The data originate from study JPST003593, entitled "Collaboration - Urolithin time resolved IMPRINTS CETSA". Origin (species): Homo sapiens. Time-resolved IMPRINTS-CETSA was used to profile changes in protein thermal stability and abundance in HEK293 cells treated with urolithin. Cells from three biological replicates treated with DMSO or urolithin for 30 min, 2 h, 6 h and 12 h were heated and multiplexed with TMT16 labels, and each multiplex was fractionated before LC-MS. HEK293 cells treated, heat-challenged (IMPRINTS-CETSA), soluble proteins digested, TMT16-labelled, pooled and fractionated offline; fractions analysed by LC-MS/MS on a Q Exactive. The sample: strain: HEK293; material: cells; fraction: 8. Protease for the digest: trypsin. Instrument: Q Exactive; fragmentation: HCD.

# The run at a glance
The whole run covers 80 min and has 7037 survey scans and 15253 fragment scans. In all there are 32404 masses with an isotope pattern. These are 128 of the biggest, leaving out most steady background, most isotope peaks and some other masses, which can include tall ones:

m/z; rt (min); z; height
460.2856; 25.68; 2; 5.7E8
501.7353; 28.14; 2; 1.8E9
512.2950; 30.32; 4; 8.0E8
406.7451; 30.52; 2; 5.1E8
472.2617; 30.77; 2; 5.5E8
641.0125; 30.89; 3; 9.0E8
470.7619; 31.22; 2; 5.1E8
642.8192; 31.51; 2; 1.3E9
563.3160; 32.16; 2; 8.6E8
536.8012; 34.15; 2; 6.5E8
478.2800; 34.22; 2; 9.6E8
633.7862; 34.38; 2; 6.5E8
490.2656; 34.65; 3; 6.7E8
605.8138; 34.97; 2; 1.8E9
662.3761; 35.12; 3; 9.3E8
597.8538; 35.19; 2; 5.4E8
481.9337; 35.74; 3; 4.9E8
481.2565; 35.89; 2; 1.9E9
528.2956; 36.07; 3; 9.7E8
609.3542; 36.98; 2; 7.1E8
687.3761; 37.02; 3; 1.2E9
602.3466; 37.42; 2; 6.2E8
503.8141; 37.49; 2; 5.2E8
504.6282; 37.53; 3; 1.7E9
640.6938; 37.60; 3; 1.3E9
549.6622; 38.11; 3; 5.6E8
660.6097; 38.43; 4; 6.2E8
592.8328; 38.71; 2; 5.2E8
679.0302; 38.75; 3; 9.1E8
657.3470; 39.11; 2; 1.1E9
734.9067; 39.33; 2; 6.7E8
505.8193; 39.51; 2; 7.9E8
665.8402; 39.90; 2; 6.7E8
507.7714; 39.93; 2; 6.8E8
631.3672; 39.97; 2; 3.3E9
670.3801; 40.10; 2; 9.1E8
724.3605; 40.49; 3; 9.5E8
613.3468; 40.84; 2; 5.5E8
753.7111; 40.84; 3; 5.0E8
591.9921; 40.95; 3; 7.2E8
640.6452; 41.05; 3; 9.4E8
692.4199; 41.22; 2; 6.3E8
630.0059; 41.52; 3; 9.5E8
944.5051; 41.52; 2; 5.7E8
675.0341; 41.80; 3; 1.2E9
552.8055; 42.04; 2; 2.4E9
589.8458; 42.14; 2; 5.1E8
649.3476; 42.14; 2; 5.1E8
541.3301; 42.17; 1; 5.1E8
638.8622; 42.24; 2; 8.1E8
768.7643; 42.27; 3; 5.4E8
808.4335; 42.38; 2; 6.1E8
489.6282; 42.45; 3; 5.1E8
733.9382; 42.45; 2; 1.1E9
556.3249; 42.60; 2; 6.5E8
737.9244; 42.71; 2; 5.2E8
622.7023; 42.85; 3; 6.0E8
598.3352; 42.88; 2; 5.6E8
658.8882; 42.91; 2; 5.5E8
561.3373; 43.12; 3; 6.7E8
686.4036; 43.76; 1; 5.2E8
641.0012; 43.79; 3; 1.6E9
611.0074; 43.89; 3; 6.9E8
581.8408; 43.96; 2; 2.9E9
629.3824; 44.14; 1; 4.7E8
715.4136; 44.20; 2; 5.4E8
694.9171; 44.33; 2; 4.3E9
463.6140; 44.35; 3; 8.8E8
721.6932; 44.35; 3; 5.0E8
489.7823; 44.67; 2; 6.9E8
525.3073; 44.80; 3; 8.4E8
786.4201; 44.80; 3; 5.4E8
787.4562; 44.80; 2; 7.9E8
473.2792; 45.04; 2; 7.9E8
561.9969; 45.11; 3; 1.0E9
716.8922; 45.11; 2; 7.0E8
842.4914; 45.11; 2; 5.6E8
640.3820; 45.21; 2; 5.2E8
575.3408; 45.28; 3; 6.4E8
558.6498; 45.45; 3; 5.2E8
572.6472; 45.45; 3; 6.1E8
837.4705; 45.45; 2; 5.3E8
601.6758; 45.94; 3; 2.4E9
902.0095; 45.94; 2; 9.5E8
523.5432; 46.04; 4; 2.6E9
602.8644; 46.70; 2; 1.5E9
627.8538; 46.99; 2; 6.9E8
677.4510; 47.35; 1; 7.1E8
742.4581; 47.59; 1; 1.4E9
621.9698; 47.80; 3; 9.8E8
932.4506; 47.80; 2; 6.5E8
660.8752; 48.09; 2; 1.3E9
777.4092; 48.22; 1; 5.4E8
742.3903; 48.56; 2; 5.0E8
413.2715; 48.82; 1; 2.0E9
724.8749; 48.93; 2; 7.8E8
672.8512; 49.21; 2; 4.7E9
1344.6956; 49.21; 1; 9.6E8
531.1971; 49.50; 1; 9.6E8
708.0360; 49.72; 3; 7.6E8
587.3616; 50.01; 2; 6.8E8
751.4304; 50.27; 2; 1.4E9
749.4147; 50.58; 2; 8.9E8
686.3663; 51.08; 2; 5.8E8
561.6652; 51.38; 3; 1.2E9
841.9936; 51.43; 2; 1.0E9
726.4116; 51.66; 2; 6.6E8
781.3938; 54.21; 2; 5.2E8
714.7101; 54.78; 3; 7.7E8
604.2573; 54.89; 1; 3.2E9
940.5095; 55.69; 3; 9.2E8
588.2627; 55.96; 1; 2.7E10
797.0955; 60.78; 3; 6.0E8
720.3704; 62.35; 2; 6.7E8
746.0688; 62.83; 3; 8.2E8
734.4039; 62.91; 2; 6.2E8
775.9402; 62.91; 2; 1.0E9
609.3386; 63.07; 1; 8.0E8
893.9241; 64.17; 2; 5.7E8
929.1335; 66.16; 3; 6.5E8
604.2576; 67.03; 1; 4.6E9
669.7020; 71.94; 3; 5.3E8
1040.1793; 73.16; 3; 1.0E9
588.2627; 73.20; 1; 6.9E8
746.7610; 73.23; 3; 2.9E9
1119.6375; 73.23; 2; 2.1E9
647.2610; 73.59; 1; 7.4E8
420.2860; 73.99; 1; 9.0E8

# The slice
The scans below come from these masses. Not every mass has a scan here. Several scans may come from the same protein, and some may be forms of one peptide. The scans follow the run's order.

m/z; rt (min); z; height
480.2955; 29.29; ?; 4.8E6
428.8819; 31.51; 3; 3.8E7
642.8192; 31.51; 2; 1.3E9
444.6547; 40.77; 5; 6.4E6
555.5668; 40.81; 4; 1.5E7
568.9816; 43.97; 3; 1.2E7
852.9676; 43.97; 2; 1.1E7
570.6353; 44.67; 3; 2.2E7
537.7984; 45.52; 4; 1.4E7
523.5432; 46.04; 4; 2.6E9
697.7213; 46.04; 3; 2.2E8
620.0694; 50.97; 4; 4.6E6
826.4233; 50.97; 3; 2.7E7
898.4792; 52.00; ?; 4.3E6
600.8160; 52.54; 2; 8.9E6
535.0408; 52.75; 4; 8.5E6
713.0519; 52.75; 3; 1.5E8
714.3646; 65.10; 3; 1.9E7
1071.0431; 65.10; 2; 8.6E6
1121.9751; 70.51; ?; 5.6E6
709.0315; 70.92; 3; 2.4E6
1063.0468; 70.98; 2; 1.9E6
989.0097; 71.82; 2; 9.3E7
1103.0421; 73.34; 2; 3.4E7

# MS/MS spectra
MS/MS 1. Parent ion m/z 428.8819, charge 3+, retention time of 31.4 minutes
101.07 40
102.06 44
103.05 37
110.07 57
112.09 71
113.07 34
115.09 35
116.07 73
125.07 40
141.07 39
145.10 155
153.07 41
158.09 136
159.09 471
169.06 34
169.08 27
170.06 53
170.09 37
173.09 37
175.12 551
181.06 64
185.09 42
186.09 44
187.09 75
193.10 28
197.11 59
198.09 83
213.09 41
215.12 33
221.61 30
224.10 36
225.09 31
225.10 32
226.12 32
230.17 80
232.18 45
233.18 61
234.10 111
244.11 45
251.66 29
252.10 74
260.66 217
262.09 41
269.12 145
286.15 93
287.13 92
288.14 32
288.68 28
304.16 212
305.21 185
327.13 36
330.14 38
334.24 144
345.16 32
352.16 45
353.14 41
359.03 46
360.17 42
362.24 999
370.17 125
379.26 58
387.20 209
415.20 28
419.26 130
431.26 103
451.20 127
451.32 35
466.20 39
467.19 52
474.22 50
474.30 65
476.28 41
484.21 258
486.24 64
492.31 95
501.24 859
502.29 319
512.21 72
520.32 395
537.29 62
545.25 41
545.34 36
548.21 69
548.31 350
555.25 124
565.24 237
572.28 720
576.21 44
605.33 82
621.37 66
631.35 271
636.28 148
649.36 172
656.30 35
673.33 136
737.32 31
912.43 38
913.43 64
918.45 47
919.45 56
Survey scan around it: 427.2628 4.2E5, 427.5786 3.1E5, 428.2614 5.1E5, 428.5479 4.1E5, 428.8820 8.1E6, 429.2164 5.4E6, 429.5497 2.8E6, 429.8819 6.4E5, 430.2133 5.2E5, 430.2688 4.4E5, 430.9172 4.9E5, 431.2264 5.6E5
Best candidate: [+304.2071]-GWTANM[+15.9949]ER, 99%
From: Heat shock protein HSP 90-alpha (HSP90AA1, P07900) (or a close relative)
Matched peaks:
| m/z | ion |
|---|---|
| 102.06 | Imm-E |
| 112.09 | Imm-R-NH3 |
| 158.09 | y1-NH3 |
| 159.09 | Imm-W |
| 175.12 | y1 |
| 286.15 | y2-H2O |
| 287.13 | y2-NH3 |
| 304.16 | y2 |
| 305.21 | whole tag |
| 334.24 | a1 |
| 362.24 | b1 |
| 387.20 | y3-CH4SO |
| 451.20 | y3 |
| 501.24 | y4-CH4SO |
| 520.32 | a2 |
| 548.21 | y4-NH3 |
| 548.31 | b2 |
| 565.24 | y4 |
| 572.28 | y5-CH4SO |
| 621.37 | a3 |
| 631.35 | b3-H2O |
| 636.28 | y5 |
| 649.36 | b3 |
| 673.33 | y6-CH4SO |
| 737.32 | y6 |

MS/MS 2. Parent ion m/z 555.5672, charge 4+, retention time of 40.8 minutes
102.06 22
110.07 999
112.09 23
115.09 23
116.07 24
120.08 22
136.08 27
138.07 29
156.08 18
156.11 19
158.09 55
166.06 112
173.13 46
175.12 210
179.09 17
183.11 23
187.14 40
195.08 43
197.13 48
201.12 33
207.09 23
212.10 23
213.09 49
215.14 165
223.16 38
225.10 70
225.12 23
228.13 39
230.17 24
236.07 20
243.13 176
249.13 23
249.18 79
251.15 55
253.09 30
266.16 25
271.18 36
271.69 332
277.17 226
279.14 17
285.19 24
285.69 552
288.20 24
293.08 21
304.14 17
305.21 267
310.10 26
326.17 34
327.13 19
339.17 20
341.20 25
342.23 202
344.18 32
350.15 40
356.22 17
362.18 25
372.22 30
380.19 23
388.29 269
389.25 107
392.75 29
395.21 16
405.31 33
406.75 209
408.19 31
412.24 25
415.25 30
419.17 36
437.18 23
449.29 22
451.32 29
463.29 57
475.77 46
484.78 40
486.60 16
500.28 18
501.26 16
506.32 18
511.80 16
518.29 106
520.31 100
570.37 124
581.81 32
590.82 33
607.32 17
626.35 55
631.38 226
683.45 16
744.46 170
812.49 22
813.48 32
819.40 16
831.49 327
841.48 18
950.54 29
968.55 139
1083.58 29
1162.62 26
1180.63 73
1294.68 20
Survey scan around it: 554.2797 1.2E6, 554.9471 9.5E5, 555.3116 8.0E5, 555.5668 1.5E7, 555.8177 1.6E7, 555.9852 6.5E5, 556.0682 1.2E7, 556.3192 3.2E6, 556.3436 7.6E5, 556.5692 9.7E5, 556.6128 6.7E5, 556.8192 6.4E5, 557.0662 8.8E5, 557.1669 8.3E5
Best candidate: [+304.2071]-KHLEINPDHSIIETLR, 98%
From: Heat shock protein HSP 90-alpha (HSP90AA1, P07900)
Matched peaks:
| m/z | ion |
|---|---|
| 102.06 | Imm-E |
| 110.07 | Imm-H |
| 112.09 | Imm-R-NH3 |
| 158.09 | y1-NH3 |
| 173.13 | internal SI-CO |
| 175.12 | y1 |
| 183.11 | internal SI-H2O |
| 187.14 | internal TL-CO |
| 197.13 | internal TL-H2O |
| 201.12 | internal SI |
| 207.09 | internal HS-H2O |
| 212.10 | internal NP |
| 213.09 | internal PD |
| 215.14 | internal TL |
| 223.16 | internal HL-CO |
| 225.10 | internal HS |
| 225.12 | internal LE-H2O |
| 228.13 | internal IN |
| 243.13 | internal LE |
| 251.15 | internal HL |
| 253.09 | internal DH |
| 271.18 | y2-NH3 |
| 277.17 | b2-NH3++ |
| 285.69 | b2++ |
| 288.20 | y2 |
| 305.21 | whole tag |
| 326.17 | internal IET-H2O |
| 327.13 | internal NPD |
| 342.23 | b3++ |
| 344.18 | internal IET |
| 350.15 | internal PDH |
| 356.22 | internal LEI |
| 362.18 | internal HLE-H2O |
| 372.22 | y3-NH3 |
| 380.19 | internal HLE |
| 389.25 | y3 |
| 405.31 | a1 |
| 406.75 | b4++ |
| 437.18 | internal PDHS |
| 463.29 | b5++ |
| 475.77 | y8-H2O++ |
| 484.78 | y8++ |
| 500.28 | y4-H2O |
| 501.26 | y4-NH3 |
| 511.80 | b6-NH3++ |
| 518.29 | y4 |
| 520.31 | b6++ |
| 570.37 | b2 |
| 581.81 | y10-H2O++ |
| 590.82 | y10++ |
| 626.35 | b8++ |
| 631.38 | y5 |
| 683.45 | b3 |
| 744.46 | y6 |
| 812.49 | b4 |
| 813.48 | y7-H2O |
| 831.49 | y7 |
| 950.54 | y8-H2O |
| 968.55 | y8 |
| 1083.58 | y9 |
| 1162.62 | y10-H2O |
| 1180.63 | y10 |
| 1294.68 | y11 |

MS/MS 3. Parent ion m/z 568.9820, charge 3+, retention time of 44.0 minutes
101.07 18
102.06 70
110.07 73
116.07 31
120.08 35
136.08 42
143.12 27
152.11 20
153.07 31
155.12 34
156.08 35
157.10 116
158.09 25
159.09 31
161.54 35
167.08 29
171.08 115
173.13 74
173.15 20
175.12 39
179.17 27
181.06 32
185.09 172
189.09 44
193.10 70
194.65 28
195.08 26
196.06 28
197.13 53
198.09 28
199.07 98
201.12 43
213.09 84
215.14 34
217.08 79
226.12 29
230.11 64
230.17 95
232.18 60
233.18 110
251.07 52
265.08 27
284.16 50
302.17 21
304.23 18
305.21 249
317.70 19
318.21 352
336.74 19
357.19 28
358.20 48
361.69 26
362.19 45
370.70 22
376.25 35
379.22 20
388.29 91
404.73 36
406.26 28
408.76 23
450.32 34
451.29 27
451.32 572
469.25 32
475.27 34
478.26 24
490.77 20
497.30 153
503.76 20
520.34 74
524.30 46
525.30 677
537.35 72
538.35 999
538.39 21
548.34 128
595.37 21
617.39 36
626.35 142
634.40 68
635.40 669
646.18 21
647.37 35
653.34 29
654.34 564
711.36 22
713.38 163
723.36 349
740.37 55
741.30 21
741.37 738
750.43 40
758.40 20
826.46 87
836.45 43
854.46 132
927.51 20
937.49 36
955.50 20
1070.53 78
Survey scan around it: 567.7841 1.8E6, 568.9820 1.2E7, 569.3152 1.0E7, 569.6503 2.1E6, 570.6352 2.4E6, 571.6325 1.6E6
Best candidate: no peptide assigned

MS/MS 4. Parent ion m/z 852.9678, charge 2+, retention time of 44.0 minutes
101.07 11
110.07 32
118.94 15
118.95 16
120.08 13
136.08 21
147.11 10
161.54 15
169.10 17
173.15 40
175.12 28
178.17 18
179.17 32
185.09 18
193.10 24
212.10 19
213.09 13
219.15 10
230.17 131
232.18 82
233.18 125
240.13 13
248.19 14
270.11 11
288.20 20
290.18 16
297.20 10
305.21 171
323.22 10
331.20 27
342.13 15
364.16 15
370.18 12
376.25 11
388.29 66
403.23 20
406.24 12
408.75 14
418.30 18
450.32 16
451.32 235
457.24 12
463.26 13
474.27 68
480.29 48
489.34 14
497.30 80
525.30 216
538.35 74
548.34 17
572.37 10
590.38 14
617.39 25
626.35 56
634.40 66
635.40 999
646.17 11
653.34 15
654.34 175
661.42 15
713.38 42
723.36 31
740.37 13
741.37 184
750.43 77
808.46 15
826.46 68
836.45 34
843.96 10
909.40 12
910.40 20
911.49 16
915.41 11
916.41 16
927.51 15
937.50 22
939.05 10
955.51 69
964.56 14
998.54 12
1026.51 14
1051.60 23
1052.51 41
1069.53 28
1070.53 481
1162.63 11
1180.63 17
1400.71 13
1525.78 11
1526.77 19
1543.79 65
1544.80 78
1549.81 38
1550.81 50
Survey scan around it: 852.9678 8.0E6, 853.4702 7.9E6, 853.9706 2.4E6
Best candidate: not identified

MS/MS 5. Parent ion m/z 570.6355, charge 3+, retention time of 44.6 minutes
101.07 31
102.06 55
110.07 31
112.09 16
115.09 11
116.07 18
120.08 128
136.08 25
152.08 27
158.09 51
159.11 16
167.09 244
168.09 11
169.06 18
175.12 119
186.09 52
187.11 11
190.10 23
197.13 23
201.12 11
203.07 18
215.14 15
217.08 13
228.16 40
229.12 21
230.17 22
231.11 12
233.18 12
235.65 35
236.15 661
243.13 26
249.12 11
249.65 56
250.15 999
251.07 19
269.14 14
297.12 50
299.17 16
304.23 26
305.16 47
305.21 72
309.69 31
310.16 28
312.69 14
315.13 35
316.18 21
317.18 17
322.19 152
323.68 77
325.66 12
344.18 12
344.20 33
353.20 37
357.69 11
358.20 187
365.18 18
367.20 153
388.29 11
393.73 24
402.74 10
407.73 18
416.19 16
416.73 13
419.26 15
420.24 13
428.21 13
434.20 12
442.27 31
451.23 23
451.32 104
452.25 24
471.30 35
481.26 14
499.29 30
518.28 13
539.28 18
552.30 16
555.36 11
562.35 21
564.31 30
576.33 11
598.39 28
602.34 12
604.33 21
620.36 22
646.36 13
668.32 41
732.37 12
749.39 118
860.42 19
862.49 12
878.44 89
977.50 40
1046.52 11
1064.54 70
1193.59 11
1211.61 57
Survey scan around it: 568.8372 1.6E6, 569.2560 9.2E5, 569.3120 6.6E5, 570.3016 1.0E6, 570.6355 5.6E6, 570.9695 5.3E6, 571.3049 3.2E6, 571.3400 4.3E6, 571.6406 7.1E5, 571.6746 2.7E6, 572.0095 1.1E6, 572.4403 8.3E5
Best candidate: [+304.2071]-H[+57.0215]FSVEGQLEFR, 90%
From: Heat shock protein HSP 90-alpha (HSP90AA1, P07900) (or a close relative)
Matched peaks:
| m/z | ion |
|---|---|
| 101.07 | Imm-Q |
| 102.06 | Imm-E |
| 110.07 | Imm-H |
| 112.09 | Imm-R-NH3 |
| 120.08 | Imm-F |
| 158.09 | y1-NH3 |
| 159.11 | internal SV-CO |
| 175.12 | y1 |
| 186.09 | internal GQ |
| 187.11 | internal SV |
| 201.12 | internal VE-CO |
| 215.14 | internal LE-CO |
| 229.12 | internal VE |
| 243.13 | internal LE |
| 250.15 | b1++ |
| 297.12 | internal EGQ-H2O |
| 299.17 | internal GQL |
| 305.16 | y2-NH3 |
| 305.21 | whole tag |
| 315.13 | internal EGQ |
| 322.19 | y2 |
| 323.68 | b2++ |
| 358.20 | b3-H2O++ |
| 367.20 | b3++ |
| 407.73 | b4-H2O++ |
| 416.73 | b4++ |
| 428.21 | internal EGQL |
| 434.20 | y3-NH3 |
| 451.23 | y3 |
| 471.30 | a1 |
| 481.26 | b5++ |
| 499.29 | b1 |
| 564.31 | y4 |
| 646.36 | b2 |
| 732.37 | y6-NH3 |
| 749.39 | y6 |
| 860.42 | y7-H2O |
| 878.44 | y7 |
| 977.50 | y8 |
| 1046.52 | y9-H2O |
| 1064.54 | y9 |
| 1193.59 | y10-H2O |
| 1211.61 | y10 |

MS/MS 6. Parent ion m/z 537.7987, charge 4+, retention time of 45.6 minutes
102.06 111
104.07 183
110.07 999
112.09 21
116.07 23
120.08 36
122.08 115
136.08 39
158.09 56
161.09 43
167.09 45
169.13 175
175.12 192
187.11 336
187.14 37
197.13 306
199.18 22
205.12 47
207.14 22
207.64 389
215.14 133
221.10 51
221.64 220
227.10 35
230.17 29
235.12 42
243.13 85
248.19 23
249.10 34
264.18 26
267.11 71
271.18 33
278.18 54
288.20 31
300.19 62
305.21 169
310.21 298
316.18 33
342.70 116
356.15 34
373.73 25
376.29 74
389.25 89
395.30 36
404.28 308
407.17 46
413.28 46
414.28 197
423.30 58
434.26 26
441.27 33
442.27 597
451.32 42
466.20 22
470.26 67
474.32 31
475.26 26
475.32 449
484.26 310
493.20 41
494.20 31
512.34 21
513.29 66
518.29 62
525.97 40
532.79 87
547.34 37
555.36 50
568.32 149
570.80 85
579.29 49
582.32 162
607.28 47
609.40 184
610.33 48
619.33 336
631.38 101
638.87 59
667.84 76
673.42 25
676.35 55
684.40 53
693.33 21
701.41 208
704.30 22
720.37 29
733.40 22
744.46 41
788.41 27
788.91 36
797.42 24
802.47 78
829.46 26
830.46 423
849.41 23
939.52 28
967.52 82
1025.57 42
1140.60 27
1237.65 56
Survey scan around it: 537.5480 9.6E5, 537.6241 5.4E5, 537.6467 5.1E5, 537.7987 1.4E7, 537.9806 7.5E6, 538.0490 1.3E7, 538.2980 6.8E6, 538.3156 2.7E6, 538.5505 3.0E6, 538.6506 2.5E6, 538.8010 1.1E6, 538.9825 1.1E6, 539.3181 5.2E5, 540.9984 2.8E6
Compared with scan 2, the neutral mass is about 71.07 Da lighter. Shared peaks include that scan's y1, y2, y3, y4, y5 and y6.
Best candidate: [+304.2071]-HLEINPDH[+57.0215]SIIETLR, 75%
From: Heat shock protein HSP 90-alpha (HSP90AA1, P07900), if the peptide is right
Matched peaks:
| m/z | ion |
|---|---|
| 102.06 | Imm-E |
| 110.07 | Imm-H |
| 112.09 | Imm-R-NH3 |
| 158.09 | y1-NH3 |
| 175.12 | y1 |
| 221.64 | b1++ |
| 271.18 | y2-NH3 |
| 278.18 | b2++ |
| 288.20 | y2 |
| 305.21 | whole tag |
| 342.70 | b3++ |
| 389.25 | y3 |
| 407.17 | internal PDH[+57.0215] |
| 414.28 | a1 |
| 442.27 | b1 |
| 470.26 | internal LEIN |
| 494.20 | internal PDH[+57.0215]S |
| 513.29 | y8++ |
| 518.29 | y4 |
| 555.36 | b2 |
| 570.80 | y9++ |
| 607.28 | internal PDH[+57.0215]SI |
| 610.33 | y10-H2O++ |
| 619.33 | y10++ |
| 631.38 | y5 |
| 667.84 | y11-NH3++ |
| 676.35 | y11++ |
| 684.40 | b3 |
| 720.37 | internal PDH[+57.0215]SII |
| 744.46 | y6 |
| 788.41 | y13-H2O++ |
| 788.91 | y13-H2O++ 13C |
| 797.42 | y13++ |
| 1025.57 | y8 |
| 1140.60 | y9 |
| 1237.65 | y10 |

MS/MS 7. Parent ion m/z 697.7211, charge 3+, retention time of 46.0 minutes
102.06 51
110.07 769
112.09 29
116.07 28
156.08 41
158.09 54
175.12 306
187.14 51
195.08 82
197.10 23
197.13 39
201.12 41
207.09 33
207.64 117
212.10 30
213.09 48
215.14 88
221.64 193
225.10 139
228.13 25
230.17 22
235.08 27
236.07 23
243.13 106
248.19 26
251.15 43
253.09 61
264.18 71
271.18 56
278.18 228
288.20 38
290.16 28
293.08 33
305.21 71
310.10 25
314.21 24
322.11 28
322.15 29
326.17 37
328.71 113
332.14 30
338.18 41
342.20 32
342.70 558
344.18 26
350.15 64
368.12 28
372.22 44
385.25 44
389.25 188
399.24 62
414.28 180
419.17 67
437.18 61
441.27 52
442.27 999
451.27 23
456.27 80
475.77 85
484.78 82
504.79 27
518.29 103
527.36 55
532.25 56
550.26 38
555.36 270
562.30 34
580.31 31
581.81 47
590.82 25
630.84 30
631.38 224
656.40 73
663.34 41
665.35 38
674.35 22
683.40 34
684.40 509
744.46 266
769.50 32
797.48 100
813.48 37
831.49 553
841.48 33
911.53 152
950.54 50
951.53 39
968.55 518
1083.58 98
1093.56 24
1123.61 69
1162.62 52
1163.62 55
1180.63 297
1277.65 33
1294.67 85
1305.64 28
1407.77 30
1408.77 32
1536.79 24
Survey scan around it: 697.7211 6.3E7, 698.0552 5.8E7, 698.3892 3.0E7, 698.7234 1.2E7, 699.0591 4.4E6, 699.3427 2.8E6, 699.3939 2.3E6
Against scan 2, the neutral mass is about 128.10 Da lighter. The peaks in common include that scan's y6, y7, y8, y8++, y9, y10, y10++ and y11. Shifted by that mass, divided by the ion's charge: that scan's b2 to 442.27 (b1 here), b2++ to 221.64 (b1++ here), b3 to 555.36 (b2 here), b3++ to 278.18 (b2++ here), b4 to 684.40 (b3 here).
Best candidate: [+304.2071]-HLEINPDHSIIETLR, 99%
From: Heat shock protein HSP 90-alpha (HSP90AA1, P07900)
Matched peaks:
| m/z | ion |
|---|---|
| 102.06 | Imm-E |
| 110.07 | Imm-H |
| 112.09 | Imm-R-NH3 |
| 158.09 | y1-NH3 |
| 175.12 | y1 |
| 187.14 | internal TL-CO |
| 197.10 | internal HS-CO |
| 197.13 | internal TL-H2O |
| 201.12 | internal SI |
| 207.09 | internal HS-H2O |
| 212.10 | internal NP |
| 213.09 | internal PD |
| 215.14 | internal TL |
| 221.64 | b1++ |
| 225.10 | internal HS |
| 228.13 | internal IN |
| 243.13 | internal LE |
| 253.09 | internal DH |
| 271.18 | y2-NH3 |
| 278.18 | b2++ |
| 288.20 | y2 |
| 305.21 | whole tag |
| 314.21 | internal SII |
| 326.17 | internal IET-H2O |
| 338.18 | internal HSI |
| 342.70 | b3++ |
| 344.18 | internal IET |
| 350.15 | internal PDH |
| 372.22 | y3-NH3 |
| 389.25 | y3 |
| 399.24 | b4++ |
| 414.28 | a1 |
| 437.18 | internal PDHS |
| 442.27 | b1 |
| 451.27 | internal HSII |
| 456.27 | b5++ |
| 475.77 | y8-H2O++ |
| 484.78 | y8++ |
| 504.79 | b6++ |
| 518.29 | y4 |
| 527.36 | a2 |
| 550.26 | internal PDHSI |
| 555.36 | b2 |
| 562.30 | b7++ |
| 581.81 | y10-H2O++ |
| 590.82 | y10++ |
| 630.84 | b8++ |
| 631.38 | y5 |
| 656.40 | a3 |
| 663.34 | internal PDHSII |
| 665.35 | b9-H2O++ |
| 674.35 | b9++ |
| 684.40 | b3 |
| 744.46 | y6 |
| 797.48 | b4 |
| 813.48 | y7-H2O |
| 831.49 | y7 |
| 911.53 | b5 |
| 950.54 | y8-H2O |
| 951.53 | y8-NH3 |
| 968.55 | y8 |
| 1083.58 | y9 |
| 1123.61 | b7 |
| 1162.62 | y10-H2O |
| 1163.62 | y10-H2O 13C |
| 1180.63 | y10 |
| 1277.65 | y11-NH3 |
| 1294.67 | y11 |
| 1536.79 | y13 |

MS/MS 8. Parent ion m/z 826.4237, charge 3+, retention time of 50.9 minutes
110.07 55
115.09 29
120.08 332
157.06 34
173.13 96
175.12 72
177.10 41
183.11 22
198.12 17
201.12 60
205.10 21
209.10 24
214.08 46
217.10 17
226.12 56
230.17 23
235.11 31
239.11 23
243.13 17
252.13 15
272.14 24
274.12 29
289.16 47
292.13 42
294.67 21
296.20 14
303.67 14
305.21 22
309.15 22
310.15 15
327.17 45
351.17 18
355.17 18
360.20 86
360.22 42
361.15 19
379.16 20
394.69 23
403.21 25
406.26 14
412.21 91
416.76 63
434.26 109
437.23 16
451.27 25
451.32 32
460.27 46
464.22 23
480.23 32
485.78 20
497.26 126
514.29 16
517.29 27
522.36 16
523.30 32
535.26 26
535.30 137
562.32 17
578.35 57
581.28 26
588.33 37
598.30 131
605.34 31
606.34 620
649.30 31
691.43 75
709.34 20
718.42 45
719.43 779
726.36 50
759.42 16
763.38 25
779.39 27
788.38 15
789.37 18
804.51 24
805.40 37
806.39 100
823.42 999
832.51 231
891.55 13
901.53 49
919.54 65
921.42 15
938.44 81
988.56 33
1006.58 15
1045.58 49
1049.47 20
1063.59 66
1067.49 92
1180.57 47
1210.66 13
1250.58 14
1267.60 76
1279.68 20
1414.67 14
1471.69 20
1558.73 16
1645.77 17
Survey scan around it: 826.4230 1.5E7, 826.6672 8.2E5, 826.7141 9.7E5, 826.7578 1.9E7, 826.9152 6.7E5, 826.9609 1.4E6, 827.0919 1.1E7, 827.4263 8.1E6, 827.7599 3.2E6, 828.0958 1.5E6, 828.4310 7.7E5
Best candidate: [+304.2071]-ETALLSSGFSLEDPQTHANR, 99%
From: Heat shock protein HSP 90-alpha (HSP90AA1, P07900)
Matched peaks:
| m/z | ion |
|---|---|
| 110.07 | Imm-H |
| 120.08 | Imm-F |
| 173.13 | internal LS-CO |
| 175.12 | y1 |
| 177.10 | internal GF-CO |
| 183.11 | internal LS-H2O |
| 198.12 | internal PQ-CO |
| 201.12 | internal LS |
| 205.10 | internal GF |
| 209.10 | internal HA |
| 217.10 | internal FS-H2O |
| 226.12 | internal PQ |
| 235.11 | internal FS |
| 239.11 | internal TH |
| 243.13 | internal LE |
| 272.14 | y2-NH3 |
| 274.12 | internal SGF-H2O |
| 289.16 | y2 |
| 292.13 | internal SGF |
| 305.21 | whole tag |
| 309.15 | internal PQT-H2O |
| 310.15 | internal THA |
| 327.17 | internal PQT |
| 355.17 | y6-NH3++ |
| 360.20 | y3 |
| 379.16 | internal SSGF |
| 403.21 | y7-H2O++ |
| 406.26 | a1 |
| 412.21 | y7++ |
| 434.26 | b1 |
| 464.22 | internal PQTH |
| 480.23 | y4-NH3 |
| 497.26 | y4 |
| 517.29 | b2-H2O |
| 535.26 | internal PQTHA |
| 535.30 | b2 |
| 578.35 | a3 |
| 581.28 | y5-NH3 |
| 588.33 | b3-H2O |
| 598.30 | y5 |
| 606.34 | b3 |
| 649.30 | internal PQTHAN |
| 691.43 | a4 |
| 709.34 | y6-NH3 |
| 719.43 | b4 |
| 726.36 | y6 |
| 804.51 | a5 |
| 805.40 | y7-H2O |
| 806.39 | y7-NH3 |
| 823.42 | y7 |
| 832.51 | b5 |
| 891.55 | a6 |
| 901.53 | b6-H2O |
| 919.54 | b6 |
| 921.42 | y8-NH3 |
| 938.44 | y8 |
| 988.56 | b7-H2O |
| 1006.58 | b7 |
| 1045.58 | b8-H2O |
| 1049.47 | y9-H2O |
| 1063.59 | b8 |
| 1067.49 | y9 |
| 1180.57 | y10 |
| 1210.66 | b9 |
| 1250.58 | y11-NH3 |
| 1267.60 | y11 |
| 1279.68 | b10-H2O |
| 1414.67 | y12 |
| 1471.69 | y13 |
| 1558.73 | y14 |
| 1645.77 | y15 |

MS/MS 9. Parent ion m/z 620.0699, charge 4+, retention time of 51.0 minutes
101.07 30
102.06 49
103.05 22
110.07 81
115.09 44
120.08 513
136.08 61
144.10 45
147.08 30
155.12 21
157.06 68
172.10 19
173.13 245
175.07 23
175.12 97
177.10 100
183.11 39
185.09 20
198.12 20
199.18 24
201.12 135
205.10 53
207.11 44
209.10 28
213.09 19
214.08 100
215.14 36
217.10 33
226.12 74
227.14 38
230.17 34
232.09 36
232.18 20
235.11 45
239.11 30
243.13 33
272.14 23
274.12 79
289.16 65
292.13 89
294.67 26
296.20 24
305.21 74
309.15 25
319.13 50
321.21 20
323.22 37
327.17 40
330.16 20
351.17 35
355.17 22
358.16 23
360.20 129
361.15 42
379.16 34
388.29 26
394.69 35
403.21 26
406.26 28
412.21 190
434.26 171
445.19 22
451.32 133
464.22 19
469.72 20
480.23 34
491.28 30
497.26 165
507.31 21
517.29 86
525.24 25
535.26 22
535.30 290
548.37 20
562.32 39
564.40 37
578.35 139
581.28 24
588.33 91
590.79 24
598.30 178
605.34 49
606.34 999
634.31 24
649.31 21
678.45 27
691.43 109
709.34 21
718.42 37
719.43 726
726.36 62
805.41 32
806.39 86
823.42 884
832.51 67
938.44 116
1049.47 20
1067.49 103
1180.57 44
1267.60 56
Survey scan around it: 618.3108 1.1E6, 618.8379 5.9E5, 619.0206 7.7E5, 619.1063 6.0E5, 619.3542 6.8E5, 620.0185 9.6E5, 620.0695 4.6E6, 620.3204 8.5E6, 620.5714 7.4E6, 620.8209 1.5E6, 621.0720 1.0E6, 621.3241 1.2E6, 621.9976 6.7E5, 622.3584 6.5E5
The same neutral mass as scan 8, at another charge and at about the same time. Recurring here: scan 8's y5, y6, y7, y7++, y8, y9, y10 and y11.
Best candidate: [+304.2071]-ETALLSSGFSLEDPQTHANR, 99%
From: Heat shock protein HSP 90-alpha (HSP90AA1, P07900)
Matched peaks:
| m/z | ion |
|---|---|
| 101.07 | Imm-Q |
| 102.06 | Imm-E |
| 110.07 | Imm-H |
| 120.08 | Imm-F |
| 147.08 | internal SS-CO |
| 157.06 | internal SS-H2O |
| 173.13 | internal LS-CO |
| 175.07 | internal SS |
| 175.12 | y1 |
| 177.10 | internal GF-CO |
| 183.11 | internal LS-H2O |
| 185.09 | internal DP-CO |
| 198.12 | internal PQ-CO |
| 201.12 | internal LS |
| 205.10 | internal GF |
| 207.11 | internal FS-CO |
| 209.10 | internal HA |
| 213.09 | internal DP |
| 214.08 | internal SSG-H2O |
| 215.14 | internal LE-CO |
| 217.10 | internal FS-H2O |
| 226.12 | internal PQ |
| 232.09 | internal SSG |
| 235.11 | internal FS |
| 239.11 | internal TH |
| 243.13 | internal LE |
| 272.14 | y2-NH3 |
| 274.12 | internal SGF-H2O |
| 289.16 | y2 |
| 292.13 | internal SGF |
| 305.21 | whole tag |
| 309.15 | internal PQT-H2O |
| 327.17 | internal PQT |
| 330.16 | internal SLE |
| 355.17 | y6-NH3++ |
| 358.16 | internal LED |
| 360.20 | y3 |
| 379.16 | internal SSGF |
| 403.21 | y7-H2O++ |
| 406.26 | a1 |
| 412.21 | y7++ |
| 434.26 | b1 |
| 445.19 | internal SLED |
| 464.22 | internal PQTH |
| 469.72 | y8++ |
| 480.23 | y4-NH3 |
| 497.26 | y4 |
| 507.31 | a2 |
| 517.29 | b2-H2O |
| 525.24 | y9-H2O++ |
| 535.26 | internal PQTHA |
| 535.30 | b2 |
| 578.35 | a3 |
| 581.28 | y5-NH3 |
| 588.33 | b3-H2O |
| 590.79 | y10++ |
| 598.30 | y5 |
| 606.34 | b3 |
| 634.31 | y11++ |
| 649.31 | internal PQTHAN |
| 691.43 | a4 |
| 709.34 | y6-NH3 |
| 719.43 | b4 |
| 726.36 | y6 |
| 805.41 | y7-H2O |
| 806.39 | y7-NH3 |
| 823.42 | y7 |
| 832.51 | b5 |
| 938.44 | y8 |
| 1049.47 | y9-H2O |
| 1067.49 | y9 |
| 1180.57 | y10 |
| 1267.60 | y11 |

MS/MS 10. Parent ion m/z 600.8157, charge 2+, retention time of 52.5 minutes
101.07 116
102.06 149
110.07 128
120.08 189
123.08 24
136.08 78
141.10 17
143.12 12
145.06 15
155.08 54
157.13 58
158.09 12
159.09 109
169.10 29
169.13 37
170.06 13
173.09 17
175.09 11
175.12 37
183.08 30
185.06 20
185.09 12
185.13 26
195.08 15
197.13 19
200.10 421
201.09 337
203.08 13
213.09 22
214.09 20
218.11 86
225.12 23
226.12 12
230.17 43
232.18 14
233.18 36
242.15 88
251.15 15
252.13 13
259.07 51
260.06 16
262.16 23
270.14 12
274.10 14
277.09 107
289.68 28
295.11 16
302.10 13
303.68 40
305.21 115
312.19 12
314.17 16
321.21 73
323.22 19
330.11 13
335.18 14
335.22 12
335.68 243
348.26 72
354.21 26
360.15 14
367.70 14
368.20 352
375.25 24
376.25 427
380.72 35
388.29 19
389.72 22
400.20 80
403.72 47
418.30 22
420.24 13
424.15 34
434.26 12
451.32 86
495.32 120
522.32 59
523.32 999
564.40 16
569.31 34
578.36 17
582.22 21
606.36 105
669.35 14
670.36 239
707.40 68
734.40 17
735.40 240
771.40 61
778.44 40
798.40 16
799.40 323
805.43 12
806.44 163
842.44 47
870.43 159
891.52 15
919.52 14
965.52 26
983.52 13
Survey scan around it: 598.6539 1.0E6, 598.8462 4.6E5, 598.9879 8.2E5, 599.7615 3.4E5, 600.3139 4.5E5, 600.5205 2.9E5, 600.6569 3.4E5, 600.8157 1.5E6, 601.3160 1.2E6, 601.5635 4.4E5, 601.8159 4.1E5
Best candidate: [+304.2071]-AFM[+15.9949]EALQA, 99%
From: Heat shock protein HSP 90-alpha (HSP90AA1, P07900) (or a close relative)
Matched peaks:
| m/z | ion |
|---|---|
| 101.07 | Imm-Q |
| 102.06 | Imm-E |
| 120.08 | Imm-F |
| 157.13 | internal AL-CO |
| 185.13 | internal AL |
| 200.10 | y2-H2O |
| 201.09 | y2-NH3 |
| 218.11 | y2 |
| 242.15 | internal LQ |
| 259.07 | internal M[+15.9949]E-H2O |
| 277.09 | internal M[+15.9949]E |
| 295.11 | internal FM[+15.9949] |
| 305.21 | whole tag |
| 314.17 | y3-NH3 |
| 348.26 | a1 |
| 376.25 | b1 |
| 424.15 | internal FM[+15.9949]E |
| 495.32 | a2 |
| 523.32 | b2 |
| 606.36 | b3-CH4SO |
| 670.36 | b3 |
| 735.40 | b4-CH4SO |
| 771.40 | a4 |
| 799.40 | b4 |
| 806.44 | b5-CH4SO |
| 842.44 | a5 |
| 870.43 | b5 |
| 919.52 | b6-CH4SO |
| 965.52 | b6-H2O |
| 983.52 | b6 |

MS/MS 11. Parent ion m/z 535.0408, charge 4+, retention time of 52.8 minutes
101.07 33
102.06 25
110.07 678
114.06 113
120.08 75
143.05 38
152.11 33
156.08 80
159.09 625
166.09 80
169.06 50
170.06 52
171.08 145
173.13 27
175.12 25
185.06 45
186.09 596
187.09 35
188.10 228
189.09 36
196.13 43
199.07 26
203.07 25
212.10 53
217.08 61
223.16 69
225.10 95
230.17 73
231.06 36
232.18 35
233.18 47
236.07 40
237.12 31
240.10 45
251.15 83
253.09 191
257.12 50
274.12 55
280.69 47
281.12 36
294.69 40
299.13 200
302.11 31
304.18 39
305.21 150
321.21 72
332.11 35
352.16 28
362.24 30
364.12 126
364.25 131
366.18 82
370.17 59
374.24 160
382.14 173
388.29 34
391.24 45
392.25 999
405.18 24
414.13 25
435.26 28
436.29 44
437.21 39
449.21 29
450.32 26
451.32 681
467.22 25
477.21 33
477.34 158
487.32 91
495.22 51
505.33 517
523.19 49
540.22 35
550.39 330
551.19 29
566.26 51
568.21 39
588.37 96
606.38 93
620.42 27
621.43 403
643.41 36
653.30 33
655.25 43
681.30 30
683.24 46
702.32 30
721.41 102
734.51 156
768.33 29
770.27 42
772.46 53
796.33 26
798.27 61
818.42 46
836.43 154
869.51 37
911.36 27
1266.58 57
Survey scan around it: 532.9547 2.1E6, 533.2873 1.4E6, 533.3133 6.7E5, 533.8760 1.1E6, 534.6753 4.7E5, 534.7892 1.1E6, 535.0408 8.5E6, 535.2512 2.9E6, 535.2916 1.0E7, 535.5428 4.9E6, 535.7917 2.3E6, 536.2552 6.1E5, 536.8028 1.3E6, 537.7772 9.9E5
Best candidate: [+304.2071]-SLTN[+0.9840]DWEDHLAVK[+304.2071], 99%
From: Heat shock protein HSP 90-alpha (HSP90AA1, P07900) (or a close relative)
Matched peaks:
| m/z | ion |
|---|---|
| 102.06 | Imm-E |
| 110.07 | Imm-H |
| 159.09 | Imm-W |
| 189.09 | internal TN[+0.9840]-CO |
| 199.07 | internal TN[+0.9840]-H2O |
| 203.07 | internal N[+0.9840]D-CO |
| 217.08 | internal TN[+0.9840] |
| 223.16 | internal HL-CO |
| 225.10 | internal DH-CO |
| 231.06 | internal N[+0.9840]D |
| 251.15 | internal HL |
| 253.09 | internal DH |
| 274.12 | internal DW-CO |
| 302.11 | internal DW |
| 305.21 | whole tag |
| 332.11 | internal TN[+0.9840]D |
| 364.12 | internal EDH-H2O |
| 364.25 | a1 |
| 366.18 | internal DHL |
| 382.14 | internal EDH |
| 392.25 | b1 |
| 436.29 | y5++ |
| 437.21 | internal DHLA |
| 451.32 | y1 |
| 477.34 | a2 |
| 487.32 | b2-H2O |
| 495.22 | internal EDHL |
| 505.33 | b2 |
| 550.39 | y2 |
| 568.21 | internal WEDH |
| 588.37 | b3-H2O |
| 606.38 | b3 |
| 621.43 | y3 |
| 702.32 | b9++ |
| 721.41 | b4 |
| 734.51 | y4 |
| 818.42 | b5-H2O |
| 836.43 | b5 |
| 1266.58 | b8 |

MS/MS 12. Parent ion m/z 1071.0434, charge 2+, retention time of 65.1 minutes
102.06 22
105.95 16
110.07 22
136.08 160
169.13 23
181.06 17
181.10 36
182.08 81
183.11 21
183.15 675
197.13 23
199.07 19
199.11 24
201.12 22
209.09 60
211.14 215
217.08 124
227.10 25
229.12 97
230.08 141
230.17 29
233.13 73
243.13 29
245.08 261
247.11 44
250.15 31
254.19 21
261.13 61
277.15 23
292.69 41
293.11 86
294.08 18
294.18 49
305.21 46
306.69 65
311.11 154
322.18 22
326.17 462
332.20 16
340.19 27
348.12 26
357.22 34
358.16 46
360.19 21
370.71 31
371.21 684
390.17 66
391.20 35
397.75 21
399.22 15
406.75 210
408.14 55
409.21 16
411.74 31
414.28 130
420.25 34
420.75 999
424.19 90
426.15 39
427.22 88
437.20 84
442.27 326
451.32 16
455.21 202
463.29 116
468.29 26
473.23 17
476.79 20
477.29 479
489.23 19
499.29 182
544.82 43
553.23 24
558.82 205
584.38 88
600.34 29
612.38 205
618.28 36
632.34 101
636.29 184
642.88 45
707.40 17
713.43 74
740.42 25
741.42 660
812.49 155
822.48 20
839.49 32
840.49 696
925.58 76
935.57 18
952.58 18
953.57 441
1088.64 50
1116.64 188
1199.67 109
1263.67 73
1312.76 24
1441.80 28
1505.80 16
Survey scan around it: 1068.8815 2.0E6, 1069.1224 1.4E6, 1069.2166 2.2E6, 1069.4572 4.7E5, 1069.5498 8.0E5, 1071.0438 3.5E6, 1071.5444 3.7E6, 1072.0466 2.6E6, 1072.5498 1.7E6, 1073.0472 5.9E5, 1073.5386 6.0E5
Best candidate: [+304.2071]-HGLEVIYM[+15.9949]IEPIDEY, 99%
From: Heat shock protein HSP 90-alpha (HSP90AA1, P07900)
Matched peaks:
| m/z | ion |
|---|---|
| 102.06 | Imm-E |
| 110.07 | Imm-H |
| 136.08 | Imm-Y |
| 182.08 | y1 |
| 293.11 | y2-H2O |
| 305.21 | whole tag |
| 322.18 | internal IEP-H2O |
| 326.17 | internal PID |
| 340.19 | internal IEP |
| 358.16 | internal IDE |
| 390.17 | internal M[+15.9949]IE |
| 399.22 | internal GLEV |
| 408.14 | y3-H2O |
| 414.28 | a1 |
| 424.19 | internal IYM[+15.9949] |
| 426.15 | y3 |
| 442.27 | b1 |
| 455.21 | internal EPID |
| 499.29 | b2 |
| 553.23 | internal YM[+15.9949]IE |
| 558.82 | b7++ |
| 584.38 | a3 |
| 612.38 | b3 |
| 618.28 | y5-H2O |
| 632.34 | b8++ |
| 636.29 | y5 |
| 713.43 | a4 |
| 741.42 | b4 |
| 812.49 | a5 |
| 822.48 | b5-H2O |
| 840.49 | b5 |
| 925.58 | a6 |
| 935.57 | b6-H2O |
| 953.57 | b6 |
| 1088.64 | a7 |
| 1116.64 | b7 |
| 1199.67 | b8-CH4SO |
| 1263.67 | b8 |
| 1312.76 | b9-CH4SO |
| 1441.80 | b10-CH4SO |
| 1505.80 | b10 |

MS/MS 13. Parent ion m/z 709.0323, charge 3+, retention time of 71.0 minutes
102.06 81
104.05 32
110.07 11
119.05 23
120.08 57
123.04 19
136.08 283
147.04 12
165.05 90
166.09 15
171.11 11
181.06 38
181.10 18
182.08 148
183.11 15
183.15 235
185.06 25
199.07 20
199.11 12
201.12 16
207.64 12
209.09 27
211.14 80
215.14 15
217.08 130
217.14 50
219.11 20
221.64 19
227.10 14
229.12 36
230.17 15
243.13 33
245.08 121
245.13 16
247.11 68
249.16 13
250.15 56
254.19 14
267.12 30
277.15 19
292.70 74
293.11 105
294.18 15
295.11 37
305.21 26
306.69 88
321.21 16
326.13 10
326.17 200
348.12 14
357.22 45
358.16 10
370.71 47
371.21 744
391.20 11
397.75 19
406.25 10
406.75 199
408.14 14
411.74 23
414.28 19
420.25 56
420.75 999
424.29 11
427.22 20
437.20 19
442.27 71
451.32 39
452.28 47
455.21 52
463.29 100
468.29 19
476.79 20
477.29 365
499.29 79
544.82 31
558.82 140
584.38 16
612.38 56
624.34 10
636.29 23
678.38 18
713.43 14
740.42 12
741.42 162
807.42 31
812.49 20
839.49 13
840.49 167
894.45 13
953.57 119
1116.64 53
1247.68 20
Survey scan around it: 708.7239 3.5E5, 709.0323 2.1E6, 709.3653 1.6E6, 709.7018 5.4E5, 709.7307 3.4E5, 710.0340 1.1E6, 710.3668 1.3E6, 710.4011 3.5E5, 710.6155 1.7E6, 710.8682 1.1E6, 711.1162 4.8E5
Relative to scan 12, the neutral mass is about 16.00 Da lighter. Recurring here: that scan's b3, b4, b5, b6, b7, b7++, y1 and y5. Moved by the same mass, divided by the ion's charge: that scan's b8 to 1247.68, b8++ to 624.34.
Best candidate: [+304.2071]-HGLEVIYMIEPIDEY, 99%
From: Heat shock protein HSP 90-alpha (HSP90AA1, P07900)
Matched peaks:
| m/z | ion |
|---|---|
| 102.06 | Imm-E |
| 104.05 | Imm-M |
| 110.07 | Imm-H |
| 136.08 | Imm-Y |
| 171.11 | internal GL |
| 182.08 | y1 |
| 183.15 | internal PI-CO |
| 199.11 | internal EP-CO |
| 201.12 | internal EV-CO |
| 209.09 | internal EP-H2O |
| 211.14 | internal PI |
| 215.14 | internal LE-CO |
| 217.08 | internal DE-CO |
| 217.14 | internal MI-CO |
| 221.64 | b1++ |
| 227.10 | internal EP |
| 229.12 | internal EV |
| 243.13 | internal LE |
| 245.08 | internal DE |
| 245.13 | internal MI |
| 249.16 | internal IY-CO |
| 250.15 | b2++ |
| 267.12 | internal YM-CO |
| 277.15 | internal IY |
| 293.11 | y2-H2O |
| 295.11 | internal YM |
| 305.21 | whole tag |
| 306.69 | b3++ |
| 326.17 | internal PID |
| 358.16 | internal IDE |
| 371.21 | b4++ |
| 408.14 | y3-H2O |
| 411.74 | b5-H2O++ |
| 414.28 | a1 |
| 420.75 | b5++ |
| 442.27 | b1 |
| 455.21 | internal EPID |
| 468.29 | b6-H2O++ |
| 477.29 | b6++ |
| 499.29 | b2 |
| 558.82 | b7++ |
| 584.38 | a3 |
| 612.38 | b3 |
| 624.34 | b8++ |
| 636.29 | y5 |
| 713.43 | a4 |
| 741.42 | b4 |
| 812.49 | a5 |
| 840.49 | b5 |
| 953.57 | b6 |
| 1116.64 | b7 |
| 1247.68 | b8 |

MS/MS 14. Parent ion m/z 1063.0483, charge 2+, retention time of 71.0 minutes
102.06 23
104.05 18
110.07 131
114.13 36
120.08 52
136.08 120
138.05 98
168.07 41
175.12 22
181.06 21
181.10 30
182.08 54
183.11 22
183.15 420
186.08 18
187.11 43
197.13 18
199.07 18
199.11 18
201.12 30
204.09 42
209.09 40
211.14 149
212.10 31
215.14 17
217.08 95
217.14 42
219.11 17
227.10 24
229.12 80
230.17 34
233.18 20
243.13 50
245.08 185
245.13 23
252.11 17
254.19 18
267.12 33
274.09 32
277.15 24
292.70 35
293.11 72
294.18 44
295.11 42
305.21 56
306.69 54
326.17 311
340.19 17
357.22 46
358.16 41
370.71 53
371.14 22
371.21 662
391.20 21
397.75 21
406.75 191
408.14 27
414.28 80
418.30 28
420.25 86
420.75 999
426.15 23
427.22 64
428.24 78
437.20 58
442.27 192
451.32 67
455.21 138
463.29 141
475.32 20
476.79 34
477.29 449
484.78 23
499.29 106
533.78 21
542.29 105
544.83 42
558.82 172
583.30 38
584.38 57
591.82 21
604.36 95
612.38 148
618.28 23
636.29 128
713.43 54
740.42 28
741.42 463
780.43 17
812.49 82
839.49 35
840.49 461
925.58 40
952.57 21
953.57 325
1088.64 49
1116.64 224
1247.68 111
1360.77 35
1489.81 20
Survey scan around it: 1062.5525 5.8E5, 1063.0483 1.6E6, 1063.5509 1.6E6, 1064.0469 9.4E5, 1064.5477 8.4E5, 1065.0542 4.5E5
The same neutral mass as scan 13, in a different charge state and at about the same time. Recurring here: scan 13's b4, b5, b6, b7, b7++, b8, y1 and y5.
Best candidate: [+304.2071]-HGLEVIYMIEPIDEY, 99%
From: Heat shock protein HSP 90-alpha (HSP90AA1, P07900)
Matched peaks:
| m/z | ion |
|---|---|
| 102.06 | Imm-E |
| 104.05 | Imm-M |
| 110.07 | Imm-H |
| 136.08 | Imm-Y |
| 182.08 | y1 |
| 293.11 | y2-H2O |
| 305.21 | whole tag |
| 326.17 | internal PID |
| 340.19 | internal IEP |
| 358.16 | internal IDE |
| 408.14 | y3-H2O |
| 414.28 | a1 |
| 426.15 | y3 |
| 442.27 | b1 |
| 455.21 | internal EPID |
| 499.29 | b2 |
| 558.82 | b7++ |
| 584.38 | a3 |
| 612.38 | b3 |
| 618.28 | y5-H2O |
| 636.29 | y5 |
| 713.43 | a4 |
| 741.42 | b4 |
| 812.49 | a5 |
| 840.49 | b5 |
| 925.58 | a6 |
| 953.57 | b6 |
| 1088.64 | a7 |
| 1116.64 | b7 |
| 1247.68 | b8 |
| 1360.77 | b9 |
| 1489.81 | b10 |

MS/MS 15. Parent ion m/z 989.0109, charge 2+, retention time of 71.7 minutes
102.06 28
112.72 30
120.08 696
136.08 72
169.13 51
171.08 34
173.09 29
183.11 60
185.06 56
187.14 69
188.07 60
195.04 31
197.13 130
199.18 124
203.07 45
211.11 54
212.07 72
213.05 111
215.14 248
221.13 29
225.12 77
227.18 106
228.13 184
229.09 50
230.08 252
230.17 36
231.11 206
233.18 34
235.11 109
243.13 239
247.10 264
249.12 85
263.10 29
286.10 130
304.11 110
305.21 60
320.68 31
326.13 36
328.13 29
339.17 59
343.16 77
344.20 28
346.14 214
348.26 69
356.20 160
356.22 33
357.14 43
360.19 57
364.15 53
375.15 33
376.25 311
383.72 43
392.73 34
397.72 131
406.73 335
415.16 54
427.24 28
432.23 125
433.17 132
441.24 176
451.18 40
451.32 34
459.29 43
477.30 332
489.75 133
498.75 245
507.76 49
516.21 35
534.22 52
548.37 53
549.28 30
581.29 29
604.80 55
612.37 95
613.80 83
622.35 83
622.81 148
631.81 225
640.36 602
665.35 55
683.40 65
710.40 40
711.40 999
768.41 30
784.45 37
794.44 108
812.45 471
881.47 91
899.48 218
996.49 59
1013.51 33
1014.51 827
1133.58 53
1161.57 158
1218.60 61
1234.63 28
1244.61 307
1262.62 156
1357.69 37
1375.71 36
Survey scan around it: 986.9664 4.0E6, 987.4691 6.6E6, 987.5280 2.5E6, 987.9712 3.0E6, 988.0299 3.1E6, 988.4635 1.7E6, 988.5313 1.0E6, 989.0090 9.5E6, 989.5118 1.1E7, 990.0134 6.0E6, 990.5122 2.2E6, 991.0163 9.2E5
Best candidate: not identified

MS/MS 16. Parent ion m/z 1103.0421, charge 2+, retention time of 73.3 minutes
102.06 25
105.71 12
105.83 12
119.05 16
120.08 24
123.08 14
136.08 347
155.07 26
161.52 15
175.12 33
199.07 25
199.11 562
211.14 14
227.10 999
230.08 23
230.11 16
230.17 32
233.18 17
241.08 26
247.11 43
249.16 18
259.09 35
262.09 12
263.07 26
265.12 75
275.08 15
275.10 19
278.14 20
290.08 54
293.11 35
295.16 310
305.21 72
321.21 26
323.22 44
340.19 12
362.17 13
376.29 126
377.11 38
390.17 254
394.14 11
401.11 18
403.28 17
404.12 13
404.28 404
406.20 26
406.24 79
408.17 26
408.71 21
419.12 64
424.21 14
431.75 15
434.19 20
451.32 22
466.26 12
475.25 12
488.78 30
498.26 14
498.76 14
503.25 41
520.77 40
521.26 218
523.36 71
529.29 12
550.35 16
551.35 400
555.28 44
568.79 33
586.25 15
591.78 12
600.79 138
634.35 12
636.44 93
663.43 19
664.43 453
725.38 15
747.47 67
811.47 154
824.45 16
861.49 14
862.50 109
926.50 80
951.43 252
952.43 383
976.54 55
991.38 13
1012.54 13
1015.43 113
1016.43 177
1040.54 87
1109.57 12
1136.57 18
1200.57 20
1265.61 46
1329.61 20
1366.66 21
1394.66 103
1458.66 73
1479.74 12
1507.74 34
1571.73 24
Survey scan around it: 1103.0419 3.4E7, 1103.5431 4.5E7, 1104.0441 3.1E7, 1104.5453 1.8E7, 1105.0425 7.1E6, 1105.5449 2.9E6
Best candidate: [+304.2071]-VFIM[+15.9949]DNC[+57.0215]EELIPEYL, 99%
From: Heat shock protein HSP 90-alpha (HSP90AA1, P07900)
Matched peaks:
| m/z | ion |
|---|---|
| 102.06 | Imm-E |
| 120.08 | Imm-F |
| 136.08 | Imm-Y |
| 295.16 | y2 |
| 305.21 | whole tag |
| 340.19 | internal IPE |
| 376.29 | a1 |
| 377.11 | internal M[+15.9949]DN |
| 390.17 | internal PEY |
| 401.11 | internal C[+57.0215]EE-H2O |
| 404.12 | internal NC[+57.0215]E |
| 404.28 | b1 |
| 406.20 | y3-H2O |
| 419.12 | internal C[+57.0215]EE |
| 424.21 | y3 |
| 503.25 | y4-H2O |
| 521.26 | y4 |
| 523.36 | a2 |
| 551.35 | b2 |
| 634.35 | y5 |
| 636.44 | a3 |
| 664.43 | b3 |
| 747.47 | b4-CH4SO |
| 811.47 | b4 |
| 862.50 | b5-CH4SO |
| 926.50 | b5 |
| 976.54 | b6-CH4SO |
| 1040.54 | b6 |
| 1136.57 | b7-CH4SO |
| 1200.57 | b7 |
| 1265.61 | b8-CH4SO |
| 1329.61 | b8 |
| 1394.66 | b9-CH4SO |
| 1458.66 | b9 |
| 1507.74 | b10-CH4SO |
| 1571.73 | b10 |

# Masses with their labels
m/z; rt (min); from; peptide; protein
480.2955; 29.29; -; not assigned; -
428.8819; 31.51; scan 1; [+304.2071]-GWTANM[+15.9949]ER; HSP90AA1 (or a close relative)
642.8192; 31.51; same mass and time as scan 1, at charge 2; [+304.2071]-GWTANM[+15.9949]ER; HSP90AA1 (or a close relative)
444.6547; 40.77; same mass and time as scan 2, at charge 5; [+304.2071]-KHLEINPDHSIIETLR; HSP90AA1
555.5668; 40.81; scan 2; [+304.2071]-KHLEINPDHSIIETLR; HSP90AA1
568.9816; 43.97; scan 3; not assigned; -
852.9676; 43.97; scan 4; not assigned; -
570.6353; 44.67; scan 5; [+304.2071]-H[+57.0215]FSVEGQLEFR; HSP90AA1 (or a close relative)
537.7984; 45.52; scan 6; [+304.2071]-HLEINPDH[+57.0215]SIIETLR (uncertain); HSP90AA1, if the peptide is right
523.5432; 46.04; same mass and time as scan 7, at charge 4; [+304.2071]-HLEINPDHSIIETLR; HSP90AA1
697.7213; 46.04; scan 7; [+304.2071]-HLEINPDHSIIETLR; HSP90AA1
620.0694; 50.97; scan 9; [+304.2071]-ETALLSSGFSLEDPQTHANR; HSP90AA1
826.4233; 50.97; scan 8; [+304.2071]-ETALLSSGFSLEDPQTHANR; HSP90AA1
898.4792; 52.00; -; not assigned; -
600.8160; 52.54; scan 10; [+304.2071]-AFM[+15.9949]EALQA; HSP90AA1 (or a close relative)
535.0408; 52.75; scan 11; [+304.2071]-SLTN[+0.9840]DWEDHLAVK[+304.2071]; HSP90AA1 (or a close relative)
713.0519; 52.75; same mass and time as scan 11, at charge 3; [+304.2071]-SLTN[+0.9840]DWEDHLAVK[+304.2071]; HSP90AA1 (or a close relative)
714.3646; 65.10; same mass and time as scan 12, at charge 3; [+304.2071]-HGLEVIYM[+15.9949]IEPIDEY; HSP90AA1
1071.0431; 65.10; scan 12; [+304.2071]-HGLEVIYM[+15.9949]IEPIDEY; HSP90AA1
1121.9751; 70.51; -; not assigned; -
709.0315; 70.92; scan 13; [+304.2071]-HGLEVIYMIEPIDEY; HSP90AA1
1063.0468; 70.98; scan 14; [+304.2071]-HGLEVIYMIEPIDEY; HSP90AA1
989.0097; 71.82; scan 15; not assigned; -
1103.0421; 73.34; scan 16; [+304.2071]-VFIM[+15.9949]DNC[+57.0215]EELIPEYL; HSP90AA1

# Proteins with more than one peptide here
- Scans 1, 2, 5, 7, 8, 9, 10, 11, 12, 13, 14 and 16: 9 peptides of Heat shock protein HSP 90-alpha (HSP90AA1, P07900). These scans cover residues 117-124, 315-338, 368-382, 514-528, 605-612, 632-647 and 668-687 of its 732 residues. 4 of the peptides could also come from a close relative. Scan 6 may belong here too.